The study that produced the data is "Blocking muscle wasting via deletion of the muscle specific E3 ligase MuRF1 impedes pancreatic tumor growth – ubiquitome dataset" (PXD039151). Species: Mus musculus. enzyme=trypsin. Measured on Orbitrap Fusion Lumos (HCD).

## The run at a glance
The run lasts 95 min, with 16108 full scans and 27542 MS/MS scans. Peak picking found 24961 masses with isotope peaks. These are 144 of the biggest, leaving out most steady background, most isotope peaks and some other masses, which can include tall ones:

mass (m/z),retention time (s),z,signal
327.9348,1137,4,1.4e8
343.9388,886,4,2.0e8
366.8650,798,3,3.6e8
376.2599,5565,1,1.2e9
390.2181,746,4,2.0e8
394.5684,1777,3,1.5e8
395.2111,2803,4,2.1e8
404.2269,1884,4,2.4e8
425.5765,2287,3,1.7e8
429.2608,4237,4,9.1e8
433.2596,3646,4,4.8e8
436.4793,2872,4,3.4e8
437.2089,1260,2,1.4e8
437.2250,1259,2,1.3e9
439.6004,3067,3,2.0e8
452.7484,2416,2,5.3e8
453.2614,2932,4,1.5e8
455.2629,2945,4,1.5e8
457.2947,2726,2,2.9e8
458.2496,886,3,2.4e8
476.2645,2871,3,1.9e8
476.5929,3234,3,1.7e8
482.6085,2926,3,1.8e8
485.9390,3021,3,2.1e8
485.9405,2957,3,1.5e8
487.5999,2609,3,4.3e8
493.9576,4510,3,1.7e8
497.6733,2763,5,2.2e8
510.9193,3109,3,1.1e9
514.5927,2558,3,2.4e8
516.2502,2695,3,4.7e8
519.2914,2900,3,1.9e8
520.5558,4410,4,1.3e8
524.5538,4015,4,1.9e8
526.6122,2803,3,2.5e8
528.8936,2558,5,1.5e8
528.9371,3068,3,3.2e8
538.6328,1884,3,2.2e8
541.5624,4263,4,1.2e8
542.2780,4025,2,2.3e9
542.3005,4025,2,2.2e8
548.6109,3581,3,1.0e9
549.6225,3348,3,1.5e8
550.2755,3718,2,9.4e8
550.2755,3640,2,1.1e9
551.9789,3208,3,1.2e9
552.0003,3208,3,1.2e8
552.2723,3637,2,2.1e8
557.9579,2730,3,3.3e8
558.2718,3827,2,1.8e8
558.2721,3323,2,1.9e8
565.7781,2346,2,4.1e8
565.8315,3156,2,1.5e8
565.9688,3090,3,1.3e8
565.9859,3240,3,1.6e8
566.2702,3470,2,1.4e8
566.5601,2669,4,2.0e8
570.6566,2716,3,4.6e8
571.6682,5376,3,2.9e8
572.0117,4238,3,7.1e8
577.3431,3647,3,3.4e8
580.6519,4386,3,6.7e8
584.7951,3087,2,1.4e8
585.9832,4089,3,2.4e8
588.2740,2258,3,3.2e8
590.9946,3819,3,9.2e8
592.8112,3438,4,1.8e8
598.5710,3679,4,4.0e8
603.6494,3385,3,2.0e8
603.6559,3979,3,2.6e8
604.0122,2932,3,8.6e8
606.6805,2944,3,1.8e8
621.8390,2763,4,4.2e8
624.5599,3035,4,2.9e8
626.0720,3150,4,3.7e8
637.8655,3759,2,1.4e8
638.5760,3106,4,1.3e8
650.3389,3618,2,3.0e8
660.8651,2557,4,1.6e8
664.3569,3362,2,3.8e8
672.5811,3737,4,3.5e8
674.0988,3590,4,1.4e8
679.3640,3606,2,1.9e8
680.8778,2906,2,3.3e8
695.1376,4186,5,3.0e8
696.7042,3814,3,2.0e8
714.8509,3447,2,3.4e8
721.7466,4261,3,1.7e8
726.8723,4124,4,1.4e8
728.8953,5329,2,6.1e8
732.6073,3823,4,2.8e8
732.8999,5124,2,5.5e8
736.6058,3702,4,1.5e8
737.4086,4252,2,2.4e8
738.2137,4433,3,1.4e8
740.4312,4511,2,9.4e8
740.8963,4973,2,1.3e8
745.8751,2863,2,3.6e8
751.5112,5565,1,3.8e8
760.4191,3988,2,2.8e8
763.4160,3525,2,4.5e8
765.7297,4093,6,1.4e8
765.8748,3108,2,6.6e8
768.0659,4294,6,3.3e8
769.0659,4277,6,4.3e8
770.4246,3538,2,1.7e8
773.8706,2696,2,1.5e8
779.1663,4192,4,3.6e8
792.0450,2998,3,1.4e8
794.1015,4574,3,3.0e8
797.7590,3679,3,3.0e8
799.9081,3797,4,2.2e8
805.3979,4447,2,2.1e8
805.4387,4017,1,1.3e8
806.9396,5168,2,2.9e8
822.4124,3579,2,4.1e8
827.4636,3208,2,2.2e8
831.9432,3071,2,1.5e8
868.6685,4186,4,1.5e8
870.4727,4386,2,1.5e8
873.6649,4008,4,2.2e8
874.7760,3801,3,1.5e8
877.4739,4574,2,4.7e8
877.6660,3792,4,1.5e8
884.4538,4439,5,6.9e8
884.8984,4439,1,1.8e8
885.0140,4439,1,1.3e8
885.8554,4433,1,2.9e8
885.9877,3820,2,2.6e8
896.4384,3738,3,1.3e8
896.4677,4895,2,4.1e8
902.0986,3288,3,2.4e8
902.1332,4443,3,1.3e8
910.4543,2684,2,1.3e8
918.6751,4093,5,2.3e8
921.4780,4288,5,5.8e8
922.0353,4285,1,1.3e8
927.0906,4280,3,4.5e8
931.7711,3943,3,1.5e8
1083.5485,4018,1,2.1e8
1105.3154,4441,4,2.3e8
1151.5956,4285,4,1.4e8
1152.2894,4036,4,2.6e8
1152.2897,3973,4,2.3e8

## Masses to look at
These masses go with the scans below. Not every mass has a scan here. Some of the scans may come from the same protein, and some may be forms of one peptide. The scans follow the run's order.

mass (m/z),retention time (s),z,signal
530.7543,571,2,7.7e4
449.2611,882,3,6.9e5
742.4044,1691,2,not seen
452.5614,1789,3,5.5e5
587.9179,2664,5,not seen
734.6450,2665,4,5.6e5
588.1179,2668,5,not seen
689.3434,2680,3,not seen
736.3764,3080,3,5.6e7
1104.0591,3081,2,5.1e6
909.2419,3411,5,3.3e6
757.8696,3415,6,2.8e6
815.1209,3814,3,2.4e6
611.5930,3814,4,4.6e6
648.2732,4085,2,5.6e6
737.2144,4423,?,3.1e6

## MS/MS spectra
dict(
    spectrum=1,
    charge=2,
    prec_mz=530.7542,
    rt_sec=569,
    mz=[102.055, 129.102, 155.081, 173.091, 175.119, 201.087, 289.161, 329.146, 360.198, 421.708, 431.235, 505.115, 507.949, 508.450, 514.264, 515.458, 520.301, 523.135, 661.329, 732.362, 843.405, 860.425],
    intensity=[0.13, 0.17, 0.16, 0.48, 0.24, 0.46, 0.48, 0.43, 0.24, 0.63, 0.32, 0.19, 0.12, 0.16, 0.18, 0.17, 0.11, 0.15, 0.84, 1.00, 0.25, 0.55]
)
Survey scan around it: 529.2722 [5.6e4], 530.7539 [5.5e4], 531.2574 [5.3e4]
Likeliest peptide: AEQAETAANR
Assignment confidence: high
Fragment assignments: 732.362 -> y7, 661.329 -> y6, 421.708 -> y8-H2O++, 860.425 -> y8, 173.091 -> a2, 289.161 -> y2, 201.087 -> b2, 329.146 -> b3, 431.235 -> y4, 360.198 -> y3, 175.119 -> y1, 102.055 -> imm(E)

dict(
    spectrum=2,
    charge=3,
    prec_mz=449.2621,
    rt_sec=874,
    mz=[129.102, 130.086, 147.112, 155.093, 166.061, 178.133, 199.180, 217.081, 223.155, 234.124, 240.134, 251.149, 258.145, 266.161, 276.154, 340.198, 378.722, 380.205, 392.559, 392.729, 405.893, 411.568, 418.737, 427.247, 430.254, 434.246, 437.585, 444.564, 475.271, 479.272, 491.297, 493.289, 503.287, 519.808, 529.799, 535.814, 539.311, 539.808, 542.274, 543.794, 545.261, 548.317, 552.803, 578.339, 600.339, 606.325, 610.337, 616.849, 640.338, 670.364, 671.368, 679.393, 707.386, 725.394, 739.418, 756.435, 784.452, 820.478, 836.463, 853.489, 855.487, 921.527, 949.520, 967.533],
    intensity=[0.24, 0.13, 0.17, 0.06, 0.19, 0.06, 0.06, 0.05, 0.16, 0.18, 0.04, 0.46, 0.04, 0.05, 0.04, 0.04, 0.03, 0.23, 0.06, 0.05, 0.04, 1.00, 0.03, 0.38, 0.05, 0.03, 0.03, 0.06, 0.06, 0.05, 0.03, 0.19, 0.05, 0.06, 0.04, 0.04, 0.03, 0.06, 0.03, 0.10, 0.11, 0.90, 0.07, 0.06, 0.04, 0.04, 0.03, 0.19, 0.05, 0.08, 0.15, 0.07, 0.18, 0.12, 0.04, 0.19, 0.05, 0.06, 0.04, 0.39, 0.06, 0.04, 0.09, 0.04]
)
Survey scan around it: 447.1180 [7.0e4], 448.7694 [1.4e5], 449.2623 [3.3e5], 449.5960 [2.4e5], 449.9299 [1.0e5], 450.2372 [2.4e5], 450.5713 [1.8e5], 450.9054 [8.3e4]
Likeliest peptide: LHK[GG]PPRVQEK
Assignment confidence: high
Fragment assignments: 411.568 -> y9+++, 548.317 -> y8++, 251.149 -> b2, 853.489 -> y7, 427.247 -> y7++, 129.102 -> y1-H2O, 380.205 -> int(HK[GG]), 493.289 -> b3, 616.849 -> y9++, 756.435 -> y6, 707.386 -> int(PPRVQE), 147.112 -> y1, 223.155 -> a2, 130.086 -> y1-NH3, 670.364 -> b5-NH3, 475.271 -> b3-H2O, 539.808 -> y8-NH3++, 578.339 -> int(PPRVQ), 503.287 -> y4, 535.814 -> b8++, 258.145 -> y2-H2O, 836.463 -> y7-NH3, 739.418 -> y6-NH3, 276.154 -> y2, 600.339 -> b9++, 340.198 -> int(K[GG]P), 539.311 -> y8-H2O++, 378.722 -> y6++, 418.737 -> y7-NH3++

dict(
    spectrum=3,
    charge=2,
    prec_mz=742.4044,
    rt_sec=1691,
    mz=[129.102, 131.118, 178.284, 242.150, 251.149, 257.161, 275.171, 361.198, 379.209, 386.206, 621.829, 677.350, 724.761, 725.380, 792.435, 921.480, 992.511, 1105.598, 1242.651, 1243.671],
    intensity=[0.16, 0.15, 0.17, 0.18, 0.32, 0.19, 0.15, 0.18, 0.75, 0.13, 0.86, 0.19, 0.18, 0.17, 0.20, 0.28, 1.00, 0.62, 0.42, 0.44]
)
Likeliest peptide: LQHLAEK[GG]FQQK
Assignment confidence: high
Fragment assignments: 992.511 -> y7, 621.829 -> y9++, 379.209 -> b3, 1105.598 -> y8, 1242.651 -> y9, 251.149 -> int(HL), 921.480 -> y6, 792.435 -> y5, 677.350 -> y10-NH3++, 257.161 -> y2-H2O, 242.150 -> b2, 361.198 -> b3-H2O, 129.102 -> y1-H2O, 275.171 -> y2, 386.206 -> y3-NH3

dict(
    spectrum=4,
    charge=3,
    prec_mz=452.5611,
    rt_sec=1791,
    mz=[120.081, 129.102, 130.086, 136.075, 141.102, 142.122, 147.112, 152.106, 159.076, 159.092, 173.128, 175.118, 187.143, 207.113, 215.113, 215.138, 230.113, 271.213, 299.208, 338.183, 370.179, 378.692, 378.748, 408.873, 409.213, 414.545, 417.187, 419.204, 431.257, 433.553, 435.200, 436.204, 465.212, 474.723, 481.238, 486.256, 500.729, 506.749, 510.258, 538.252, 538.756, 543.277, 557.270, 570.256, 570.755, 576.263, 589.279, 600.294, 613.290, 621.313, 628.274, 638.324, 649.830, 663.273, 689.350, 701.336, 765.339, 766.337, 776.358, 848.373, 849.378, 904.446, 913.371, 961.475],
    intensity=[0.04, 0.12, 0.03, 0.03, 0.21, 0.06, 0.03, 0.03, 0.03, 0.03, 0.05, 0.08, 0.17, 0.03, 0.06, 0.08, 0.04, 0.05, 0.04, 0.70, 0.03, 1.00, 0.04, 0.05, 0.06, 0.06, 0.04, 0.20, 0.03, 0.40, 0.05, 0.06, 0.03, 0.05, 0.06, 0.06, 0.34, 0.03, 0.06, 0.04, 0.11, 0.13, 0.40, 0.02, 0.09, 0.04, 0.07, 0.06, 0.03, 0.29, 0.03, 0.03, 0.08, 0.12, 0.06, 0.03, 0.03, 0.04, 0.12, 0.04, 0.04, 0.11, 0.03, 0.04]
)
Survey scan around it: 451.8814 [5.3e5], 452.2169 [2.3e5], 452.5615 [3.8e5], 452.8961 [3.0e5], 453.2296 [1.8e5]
Likeliest peptide: K[GG]LEDFRDYR
Assignment confidence: high
Fragment assignments: 378.692 -> y5++, 338.183 -> y2, 557.270 -> y8++, 500.729 -> y7++, 419.204 -> int(DFR), 175.118 -> y1, 600.294 -> b4, 436.204 -> y6++, 435.200 -> y3-H2O, 120.081 -> imm(F), 370.179 -> y5-NH3++, 136.075 -> imm(Y)

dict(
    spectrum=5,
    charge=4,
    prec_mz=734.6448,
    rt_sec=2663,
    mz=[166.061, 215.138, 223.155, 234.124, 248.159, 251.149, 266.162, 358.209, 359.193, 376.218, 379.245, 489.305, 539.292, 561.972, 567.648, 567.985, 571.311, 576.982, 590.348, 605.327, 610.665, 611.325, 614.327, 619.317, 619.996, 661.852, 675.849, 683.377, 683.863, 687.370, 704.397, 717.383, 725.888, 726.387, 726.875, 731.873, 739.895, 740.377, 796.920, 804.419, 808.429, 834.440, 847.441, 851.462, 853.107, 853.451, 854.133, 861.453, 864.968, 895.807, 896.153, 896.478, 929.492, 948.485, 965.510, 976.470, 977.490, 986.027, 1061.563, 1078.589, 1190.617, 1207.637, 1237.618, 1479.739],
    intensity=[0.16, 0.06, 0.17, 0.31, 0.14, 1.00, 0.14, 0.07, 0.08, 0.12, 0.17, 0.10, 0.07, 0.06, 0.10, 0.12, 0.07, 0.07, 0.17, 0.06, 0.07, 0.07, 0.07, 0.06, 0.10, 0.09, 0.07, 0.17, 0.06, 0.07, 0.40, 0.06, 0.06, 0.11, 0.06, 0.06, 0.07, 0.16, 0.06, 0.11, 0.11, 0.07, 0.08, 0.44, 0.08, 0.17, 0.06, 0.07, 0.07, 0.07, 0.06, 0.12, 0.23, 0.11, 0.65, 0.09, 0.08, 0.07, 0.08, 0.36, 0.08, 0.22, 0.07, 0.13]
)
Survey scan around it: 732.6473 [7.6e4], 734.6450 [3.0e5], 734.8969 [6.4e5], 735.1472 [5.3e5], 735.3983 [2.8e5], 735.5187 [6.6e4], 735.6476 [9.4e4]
Likeliest peptide: LHKPPRVQEK[GG]C[Carbamidomethyl]QLEINFNTLQTK
Assignment confidence: fairly high
Fragment assignments: 251.149 -> b2, 965.510 -> y8, 851.462 -> y7, 704.397 -> y6, 1078.589 -> y9, 929.492 -> b14++, 1207.637 -> y10, 590.348 -> y5, 223.155 -> a2, 379.245 -> b3, 248.159 -> y2, 266.162 -> int(HK), 376.218 -> y3, 948.485 -> y8-NH3, 808.429 -> b12++, 489.305 -> y4, 619.996 -> b14+++, 1190.617 -> y10-NH3, 359.193 -> y3-NH3, 853.107 -> y20+++, 1061.563 -> y9-NH3, 358.209 -> y3-H2O, 864.968 -> b13++, 687.370 -> y6-NH3, 576.982 -> b13+++, 986.027 -> b15++, 539.292 -> b12+++, 834.440 -> y7-NH3, 895.807 -> y21+++, 854.133 -> b20+++, 215.138 -> int(TL)

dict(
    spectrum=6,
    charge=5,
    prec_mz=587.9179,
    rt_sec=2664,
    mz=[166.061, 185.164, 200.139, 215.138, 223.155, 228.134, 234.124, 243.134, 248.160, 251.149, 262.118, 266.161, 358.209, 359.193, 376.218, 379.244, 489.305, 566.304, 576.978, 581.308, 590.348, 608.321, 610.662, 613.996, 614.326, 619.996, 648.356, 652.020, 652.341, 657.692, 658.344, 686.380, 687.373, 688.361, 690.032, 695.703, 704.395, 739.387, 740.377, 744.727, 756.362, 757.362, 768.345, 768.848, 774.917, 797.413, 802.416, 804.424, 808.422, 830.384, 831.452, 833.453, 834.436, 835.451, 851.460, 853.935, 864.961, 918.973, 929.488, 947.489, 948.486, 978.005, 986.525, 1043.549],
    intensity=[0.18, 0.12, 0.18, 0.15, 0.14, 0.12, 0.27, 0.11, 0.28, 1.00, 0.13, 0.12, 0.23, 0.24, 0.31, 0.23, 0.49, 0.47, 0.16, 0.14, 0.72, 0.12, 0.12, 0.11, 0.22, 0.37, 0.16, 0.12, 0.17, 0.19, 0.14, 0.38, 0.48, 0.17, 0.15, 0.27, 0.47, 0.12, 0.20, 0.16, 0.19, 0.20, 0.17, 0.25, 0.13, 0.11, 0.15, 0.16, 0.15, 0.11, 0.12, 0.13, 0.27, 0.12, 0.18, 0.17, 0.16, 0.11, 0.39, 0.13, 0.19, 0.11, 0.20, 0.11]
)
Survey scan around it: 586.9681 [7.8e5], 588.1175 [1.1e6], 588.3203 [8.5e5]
Same neutral mass as scan 5, in a different charge state and at about the same time. Recurring here: that scan's b14++, b14+++, y2, y3, y4, y5, y6 and y7.
Likeliest peptide: LHKPPRVQEK[GG]C[Carbamidomethyl]QLEINFNTLQTK
Assignment confidence: high
Fragment assignments: 251.149 -> b2, 590.348 -> y5, 489.305 -> y4, 704.395 -> y6, 929.488 -> b14++, 686.380 -> y6-H2O, 619.996 -> b14+++, 376.218 -> y3, 248.160 -> y2, 234.124 -> int(NF-CO), 695.703 -> b16+++, 834.436 -> y7-NH3, 359.193 -> y3-NH3, 358.209 -> y3-H2O, 379.244 -> b3, 657.692 -> b15+++, 200.139 -> int(VQ-CO), 851.460 -> y7, 652.341 -> y11-NH3++, 576.978 -> b13+++, 744.727 -> b17+++, 864.961 -> b13++, 808.422 -> b12++, 215.138 -> int(TL), 223.155 -> a2, 833.453 -> y7-H2O, 262.118 -> int(NF), 947.489 -> y8-H2O, 228.134 -> int(VQ), 266.161 -> int(HK), 243.134 -> int(LE)

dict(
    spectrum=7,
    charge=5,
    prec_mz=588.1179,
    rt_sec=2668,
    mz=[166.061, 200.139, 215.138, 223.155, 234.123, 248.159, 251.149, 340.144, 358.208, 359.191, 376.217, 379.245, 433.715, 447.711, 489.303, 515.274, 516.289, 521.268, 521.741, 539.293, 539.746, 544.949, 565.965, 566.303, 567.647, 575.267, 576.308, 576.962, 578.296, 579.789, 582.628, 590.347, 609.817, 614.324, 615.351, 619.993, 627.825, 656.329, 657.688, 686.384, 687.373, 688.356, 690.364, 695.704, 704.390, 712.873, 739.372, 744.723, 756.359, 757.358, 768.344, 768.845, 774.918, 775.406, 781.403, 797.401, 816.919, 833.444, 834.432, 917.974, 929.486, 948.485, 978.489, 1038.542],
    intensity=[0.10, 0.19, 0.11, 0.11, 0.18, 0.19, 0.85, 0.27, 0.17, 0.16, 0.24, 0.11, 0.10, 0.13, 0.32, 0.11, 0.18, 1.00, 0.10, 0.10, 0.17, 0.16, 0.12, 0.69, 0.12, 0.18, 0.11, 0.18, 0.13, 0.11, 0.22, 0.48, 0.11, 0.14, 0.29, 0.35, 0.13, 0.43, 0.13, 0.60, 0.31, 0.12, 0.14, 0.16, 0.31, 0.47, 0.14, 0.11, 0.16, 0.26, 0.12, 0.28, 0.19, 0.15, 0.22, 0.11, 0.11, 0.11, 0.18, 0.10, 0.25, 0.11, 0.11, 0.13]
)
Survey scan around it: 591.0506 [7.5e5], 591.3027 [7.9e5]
Likeliest peptide: LHKPPRVQEK[GG]C[Carbamidomethyl]QLEINFNTLQTK picked at isotope +1
Assignment confidence: fairly high
Fragment assignments: 251.149 -> b2, 686.384 -> y6-H2O, 590.347 -> y5, 619.993 -> b14+++, 489.303 -> y4, 704.390 -> y6, 929.486 -> b14++, 376.217 -> y3, 248.159 -> y2, 834.432 -> y7-NH3, 358.208 -> y3-H2O, 359.191 -> y3-NH3, 695.704 -> b16+++, 657.688 -> b15+++, 223.155 -> a2, 744.723 -> b17+++, 833.444 -> y7-H2O, 379.245 -> b3

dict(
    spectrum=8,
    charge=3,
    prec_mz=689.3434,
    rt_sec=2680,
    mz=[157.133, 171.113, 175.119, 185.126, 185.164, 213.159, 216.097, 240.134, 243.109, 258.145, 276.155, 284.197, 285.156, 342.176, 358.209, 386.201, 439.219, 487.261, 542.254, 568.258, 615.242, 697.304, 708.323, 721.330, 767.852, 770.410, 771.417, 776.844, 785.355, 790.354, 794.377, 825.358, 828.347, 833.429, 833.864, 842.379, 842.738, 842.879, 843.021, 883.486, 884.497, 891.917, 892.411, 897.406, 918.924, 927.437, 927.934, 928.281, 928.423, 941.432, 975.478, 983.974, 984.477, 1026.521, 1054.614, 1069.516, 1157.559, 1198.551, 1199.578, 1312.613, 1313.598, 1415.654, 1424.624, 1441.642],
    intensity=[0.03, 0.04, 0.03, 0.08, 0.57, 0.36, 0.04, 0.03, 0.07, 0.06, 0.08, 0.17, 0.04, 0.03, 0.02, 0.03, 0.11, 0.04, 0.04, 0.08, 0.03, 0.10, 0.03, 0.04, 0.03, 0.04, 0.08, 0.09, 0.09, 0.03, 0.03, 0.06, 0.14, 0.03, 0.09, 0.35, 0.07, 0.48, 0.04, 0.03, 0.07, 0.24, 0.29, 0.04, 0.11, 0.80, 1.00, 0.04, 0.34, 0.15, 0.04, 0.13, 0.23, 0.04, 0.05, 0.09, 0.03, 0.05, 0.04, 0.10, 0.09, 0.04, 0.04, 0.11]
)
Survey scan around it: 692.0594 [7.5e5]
Likeliest peptide: VLAVNQENEKLMEEYEK
Assignment confidence: high
Fragment assignments: 927.934 -> y15++ M+1, 927.437 -> y15++, 185.164 -> a2, 842.879 -> y13++ M+1, 213.159 -> b2, 842.379 -> y13++, 891.917 -> y14++, 984.477 -> y16++ M+1, 284.197 -> b3, 941.432 -> y7, 828.347 -> y6, 983.974 -> y16++, 1441.642 -> y11, 918.924 -> y15-NH3++, 439.219 -> y3, 697.304 -> y5, 1312.613 -> y10, 833.864 -> y13-NH3++, 785.355 -> y12++, 1069.516 -> y8, 776.844 -> y12-NH3++, 568.258 -> y4, 276.155 -> y2, 243.109 -> int(NQ), 258.145 -> y2-H2O, 1198.551 -> y9, 171.113 -> int(AV), 721.330 -> y11++, 1424.624 -> y11-NH3, 975.478 -> y16-NH3++, 285.156 -> int(AVN), 342.176 -> int(VNQ)

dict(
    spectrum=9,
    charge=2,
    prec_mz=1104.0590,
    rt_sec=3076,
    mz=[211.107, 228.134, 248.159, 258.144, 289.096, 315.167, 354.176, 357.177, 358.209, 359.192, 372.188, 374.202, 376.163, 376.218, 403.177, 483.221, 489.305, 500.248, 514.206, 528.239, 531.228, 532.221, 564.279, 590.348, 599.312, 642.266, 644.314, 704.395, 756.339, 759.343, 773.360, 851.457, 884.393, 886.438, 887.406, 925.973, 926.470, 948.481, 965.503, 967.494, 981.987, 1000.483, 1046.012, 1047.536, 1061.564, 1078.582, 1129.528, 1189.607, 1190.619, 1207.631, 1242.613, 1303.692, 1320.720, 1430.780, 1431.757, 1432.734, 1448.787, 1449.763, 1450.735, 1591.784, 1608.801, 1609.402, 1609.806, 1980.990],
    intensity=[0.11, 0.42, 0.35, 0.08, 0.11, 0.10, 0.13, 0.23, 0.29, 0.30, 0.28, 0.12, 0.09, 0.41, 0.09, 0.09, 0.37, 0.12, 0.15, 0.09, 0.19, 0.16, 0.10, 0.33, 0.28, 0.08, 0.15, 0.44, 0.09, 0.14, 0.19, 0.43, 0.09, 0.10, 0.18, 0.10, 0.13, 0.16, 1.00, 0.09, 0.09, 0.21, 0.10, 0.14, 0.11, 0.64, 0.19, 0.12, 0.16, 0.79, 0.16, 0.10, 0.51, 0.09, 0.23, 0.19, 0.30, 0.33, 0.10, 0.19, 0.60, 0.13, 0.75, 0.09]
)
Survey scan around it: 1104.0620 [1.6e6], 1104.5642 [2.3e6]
Compared with scan 5, the neutral mass is about 728.45 Da lighter. Shared peaks include that scan's y3, y4, y5, y6, y7, y8, y9 and y10.
Likeliest peptide: VQEK[GG]C[Carbamidomethyl]QLEINFNTLQTK
Assignment confidence: high
Fragment assignments: 965.503 -> y8, 1207.631 -> y10, 1609.806 -> y13 M+1, 1078.582 -> y9, 1608.801 -> y13, 1320.720 -> y11, 704.395 -> y6, 851.457 -> y7, 228.134 -> b2, 376.218 -> y3, 489.305 -> y4, 248.159 -> y2, 590.348 -> y5, 1448.787 -> y12, 359.192 -> y3-NH3, 358.209 -> y3-H2O, 372.188 -> int(EK[GG]), 599.312 -> b4, 1431.757 -> y12-NH3, 357.177 -> b3, 1000.483 -> b7, 1591.784 -> y13-NH3, 1129.528 -> b8, 887.406 -> b6, 1190.619 -> y10-NH3, 948.481 -> y8-NH3, 1242.613 -> b9, 532.221 -> int(EK[GG]C[Carbamidomethyl]), 514.206 -> int(EK[GG]C[Carbamidomethyl]-H2O), 644.314 -> int(K[GG]C[Carbamidomethyl]QL), 759.343 -> b5, 926.470 -> y14++ M+1, 354.176 -> int(EK[GG]-H2O), 500.248 -> int(QEK[GG]), 1189.607 -> y10-H2O, 289.096 -> int(C[Carbamidomethyl]Q), 211.107 -> b2-NH3, 1061.564 -> y9-NH3, 925.973 -> y14++, 1046.012 -> y16-NH3++, 1303.692 -> y11-NH3, 376.163 -> int(NFN), 403.177 -> int(K[GG]C[Carbamidomethyl]), 981.987 -> y15-NH3++, 1430.780 -> y12-H2O

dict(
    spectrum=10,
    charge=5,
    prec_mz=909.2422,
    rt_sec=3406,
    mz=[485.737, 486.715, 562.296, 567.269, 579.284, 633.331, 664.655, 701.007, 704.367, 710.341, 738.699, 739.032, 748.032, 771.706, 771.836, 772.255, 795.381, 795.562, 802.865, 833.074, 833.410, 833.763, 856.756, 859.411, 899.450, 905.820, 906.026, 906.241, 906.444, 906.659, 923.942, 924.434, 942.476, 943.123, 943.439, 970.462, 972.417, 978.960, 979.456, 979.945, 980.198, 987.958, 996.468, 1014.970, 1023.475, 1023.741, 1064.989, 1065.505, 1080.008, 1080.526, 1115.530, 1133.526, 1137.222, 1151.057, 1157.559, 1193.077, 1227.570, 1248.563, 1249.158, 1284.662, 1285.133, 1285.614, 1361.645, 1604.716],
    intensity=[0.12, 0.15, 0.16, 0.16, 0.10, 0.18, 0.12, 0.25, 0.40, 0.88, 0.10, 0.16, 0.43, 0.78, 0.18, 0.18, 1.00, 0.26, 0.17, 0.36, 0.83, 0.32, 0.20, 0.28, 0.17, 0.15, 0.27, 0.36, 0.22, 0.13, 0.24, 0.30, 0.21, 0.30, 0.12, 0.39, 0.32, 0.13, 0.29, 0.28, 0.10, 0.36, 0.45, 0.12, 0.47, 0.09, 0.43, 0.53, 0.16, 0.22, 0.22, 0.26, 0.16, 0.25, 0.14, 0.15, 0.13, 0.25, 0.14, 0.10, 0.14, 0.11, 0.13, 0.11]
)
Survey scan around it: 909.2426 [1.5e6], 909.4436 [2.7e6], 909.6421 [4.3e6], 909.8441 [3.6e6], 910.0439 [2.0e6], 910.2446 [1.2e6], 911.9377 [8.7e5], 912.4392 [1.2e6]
Likeliest peptide: RHEAFESDLAAHQDRVEHIAALAQELNELDYHEAASVNSR
Assignment confidence: high
Fragment assignments: 795.381 -> b21+++, 710.341 -> b18+++, 833.410 -> y8, 771.706 -> b20+++, 1023.475 -> y18++, 996.468 -> b17++, 748.032 -> b19+++, 1064.989 -> b18++, 704.367 -> y7, 970.462 -> y9, 833.074 -> b22+++, 987.958 -> y17++, 972.417 -> b8, 979.456 -> y17-NH3++, 859.411 -> y15++, 906.026 -> parent-NH3^5 M+1, 1133.526 -> y10, 1248.563 -> y11, 1151.057 -> y21++, 923.942 -> y16++, 1115.530 -> y20++, 942.476 -> b25+++, 856.756 -> b23+++, 633.331 -> y6, 899.450 -> b24+++, 802.865 -> y14++, 562.296 -> y5, 1080.008 -> y19++, 1137.222 -> b30+++, 567.269 -> y10++, 486.715 -> b8++, 905.820 -> parent-NH3^5, 1361.645 -> y12, 978.960 -> y17-H2O++, 1227.570 -> b11, 664.655 -> b17+++, 1014.970 -> y18-NH3++, 485.737 -> y9++, 1604.716 -> y14, 1284.662 -> b23++

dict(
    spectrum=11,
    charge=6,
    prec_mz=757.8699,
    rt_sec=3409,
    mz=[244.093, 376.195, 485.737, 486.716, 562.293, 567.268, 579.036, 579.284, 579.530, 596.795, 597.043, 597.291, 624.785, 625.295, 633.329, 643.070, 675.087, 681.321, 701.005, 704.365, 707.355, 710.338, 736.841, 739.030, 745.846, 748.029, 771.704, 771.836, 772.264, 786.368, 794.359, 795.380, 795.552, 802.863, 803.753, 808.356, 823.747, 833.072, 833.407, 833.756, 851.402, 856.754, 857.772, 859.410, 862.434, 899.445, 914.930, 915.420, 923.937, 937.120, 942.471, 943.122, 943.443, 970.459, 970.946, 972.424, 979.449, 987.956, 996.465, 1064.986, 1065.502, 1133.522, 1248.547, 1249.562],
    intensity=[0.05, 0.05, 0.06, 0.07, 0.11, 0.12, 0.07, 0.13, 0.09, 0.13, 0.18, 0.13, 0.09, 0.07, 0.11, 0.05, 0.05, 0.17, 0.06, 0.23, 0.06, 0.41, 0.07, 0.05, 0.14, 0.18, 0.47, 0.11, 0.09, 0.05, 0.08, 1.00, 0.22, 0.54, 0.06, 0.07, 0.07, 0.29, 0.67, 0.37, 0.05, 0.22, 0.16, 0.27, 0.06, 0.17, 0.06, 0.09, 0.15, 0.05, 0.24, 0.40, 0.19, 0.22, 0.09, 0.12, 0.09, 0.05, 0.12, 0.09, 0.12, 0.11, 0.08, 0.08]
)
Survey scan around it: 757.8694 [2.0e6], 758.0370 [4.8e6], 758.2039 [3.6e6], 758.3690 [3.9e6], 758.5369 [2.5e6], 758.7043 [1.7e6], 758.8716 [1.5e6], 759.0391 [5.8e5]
The same neutral mass as scan 10, at another charge and at about the same time. The peaks in common include scan 10's y9++, y10, y10++, y11, y14++, y15++, y16++ and y17++.
Likeliest peptide: RHEAFESDLAAHQDRVEHIAALAQELNELDYHEAASVNSR
Assignment confidence: high
Fragment assignments: 795.380 -> b21+++, 833.407 -> y8, 802.863 -> y14++, 771.704 -> b20+++, 710.338 -> b18+++, 833.072 -> b22+++, 859.410 -> y15++, 942.471 -> b25+++, 704.365 -> y7, 856.754 -> b23+++, 970.459 -> y9, 748.029 -> b19+++, 899.445 -> b24+++, 681.321 -> y12++, 923.937 -> y16++, 745.846 -> y13++, 996.465 -> b17++, 972.424 -> b8, 567.268 -> y10++, 633.329 -> y6, 562.293 -> y5, 1133.522 -> y10, 979.449 -> y17-NH3++, 624.785 -> y11++, 1064.986 -> b18++, 915.420 -> y16-NH3++, 794.359 -> y14-NH3++, 1248.547 -> y11, 486.716 -> b8++, 736.841 -> y13-H2O++, 914.930 -> y16-H2O++, 485.737 -> y9++, 987.956 -> y17++, 376.195 -> y3, 244.093 -> int(QD)

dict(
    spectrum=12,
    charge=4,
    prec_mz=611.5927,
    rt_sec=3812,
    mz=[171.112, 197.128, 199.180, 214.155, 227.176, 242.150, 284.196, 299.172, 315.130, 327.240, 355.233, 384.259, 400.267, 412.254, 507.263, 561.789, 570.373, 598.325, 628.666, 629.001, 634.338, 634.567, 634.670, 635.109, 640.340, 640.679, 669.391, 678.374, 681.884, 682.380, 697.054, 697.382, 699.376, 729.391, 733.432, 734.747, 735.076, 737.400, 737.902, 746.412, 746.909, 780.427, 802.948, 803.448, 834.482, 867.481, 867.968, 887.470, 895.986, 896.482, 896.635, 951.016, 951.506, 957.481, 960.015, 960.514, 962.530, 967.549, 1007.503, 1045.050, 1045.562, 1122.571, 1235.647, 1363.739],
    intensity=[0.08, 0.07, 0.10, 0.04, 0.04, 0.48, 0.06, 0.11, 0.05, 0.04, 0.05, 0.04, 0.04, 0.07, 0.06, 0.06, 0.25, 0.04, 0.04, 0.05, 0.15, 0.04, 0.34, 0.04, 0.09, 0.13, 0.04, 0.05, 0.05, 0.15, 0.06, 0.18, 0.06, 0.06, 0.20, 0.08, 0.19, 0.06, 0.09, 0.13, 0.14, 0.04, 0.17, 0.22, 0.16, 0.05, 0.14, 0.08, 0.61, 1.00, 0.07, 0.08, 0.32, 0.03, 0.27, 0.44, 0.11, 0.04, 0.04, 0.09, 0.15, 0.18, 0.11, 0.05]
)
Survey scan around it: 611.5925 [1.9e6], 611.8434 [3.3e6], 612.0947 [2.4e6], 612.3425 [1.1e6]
Likeliest peptide: GAILGIQGEIQKIC[Carbamidomethyl]QTYGLRPK
Assignment confidence: high
Fragment assignments: 896.482 -> y15++ M+1, 895.986 -> y15++, 242.150 -> b3, 960.514 -> y16++ M+1, 951.506 -> y16-NH3++, 960.015 -> y16++, 570.373 -> y5, 803.448 -> y13++ M+1, 733.432 -> y6, 735.076 -> y19+++ M+1, 1122.571 -> y9, 802.948 -> y13++, 834.482 -> y7, 682.380 -> y11++, 746.909 -> y12++ M+1, 746.412 -> y12++, 640.679 -> y16+++ M+1, 962.530 -> y8, 1235.647 -> y10, 299.172 -> int(GIQ), 199.180 -> int(IL-CO), 737.902 -> y12-NH3++, 640.340 -> y16+++, 1045.050 -> y18++, 734.747 -> y19+++, 171.112 -> int(LG), 951.016 -> y16-H2O++, 887.470 -> y15-NH3++, 412.254 -> b5, 697.054 -> y18+++, 737.400 -> y12-H2O++, 561.789 -> y9++, 284.196 -> int(ILG), 867.481 -> y14++, 1363.739 -> y11, 315.130 -> int(QGE), 355.233 -> b4, 384.259 -> a5, 327.240 -> a4, 227.176 -> int(IL), 214.155 -> a3, 400.267 -> y3, 957.481 -> b18-NH3++

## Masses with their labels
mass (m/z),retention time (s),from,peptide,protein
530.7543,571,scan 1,AEQAETAANR,Actn3 (or a close relative)
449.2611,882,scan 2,LHK[GG]PPRVQEK,Actn3
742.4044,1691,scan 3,LQHLAEK[GG]FQQK,Actn3
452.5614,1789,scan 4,K[GG]LEDFRDYR,Actn3 (or a close relative)
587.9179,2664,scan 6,LHKPPRVQEK[GG]C[Carbamidomethyl]QLEINFNTLQTK,Actn3
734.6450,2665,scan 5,LHKPPRVQEK[GG]C[Carbamidomethyl]QLEINFNTLQTK,Actn3
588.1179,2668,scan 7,LHKPPRVQEK[GG]C[Carbamidomethyl]QLEINFNTLQTK picked at isotope +1,Actn3
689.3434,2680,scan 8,VLAVNQENEKLMEEYEK,Actn3
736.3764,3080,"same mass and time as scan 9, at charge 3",VQEK[GG]C[Carbamidomethyl]QLEINFNTLQTK,Actn3 (or a close relative)
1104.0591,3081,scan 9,VQEK[GG]C[Carbamidomethyl]QLEINFNTLQTK,Actn3 (or a close relative)
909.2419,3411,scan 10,RHEAFESDLAAHQDRVEHIAALAQELNELDYHEAASVNSR,Actn3
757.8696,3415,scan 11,RHEAFESDLAAHQDRVEHIAALAQELNELDYHEAASVNSR,Actn3
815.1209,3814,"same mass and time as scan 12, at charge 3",GAILGIQGEIQKIC[Carbamidomethyl]QTYGLRPK,Actn3
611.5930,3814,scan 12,GAILGIQGEIQKIC[Carbamidomethyl]QTYGLRPK,Actn3
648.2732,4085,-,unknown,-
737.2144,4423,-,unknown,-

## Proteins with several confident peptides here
- Scans 1, 2, 3, 4, 5, 6, 7, 8, 9, 10, 11 and 12: 9 peptides of Alpha-actinin-3 (Actn3, O88990). These scans cover residues 265-274, 278-294, 325-333, 335-357, 405-415, 449-488 and 579-600 of its 900 residues. 3 of the peptides could also come from a close relative.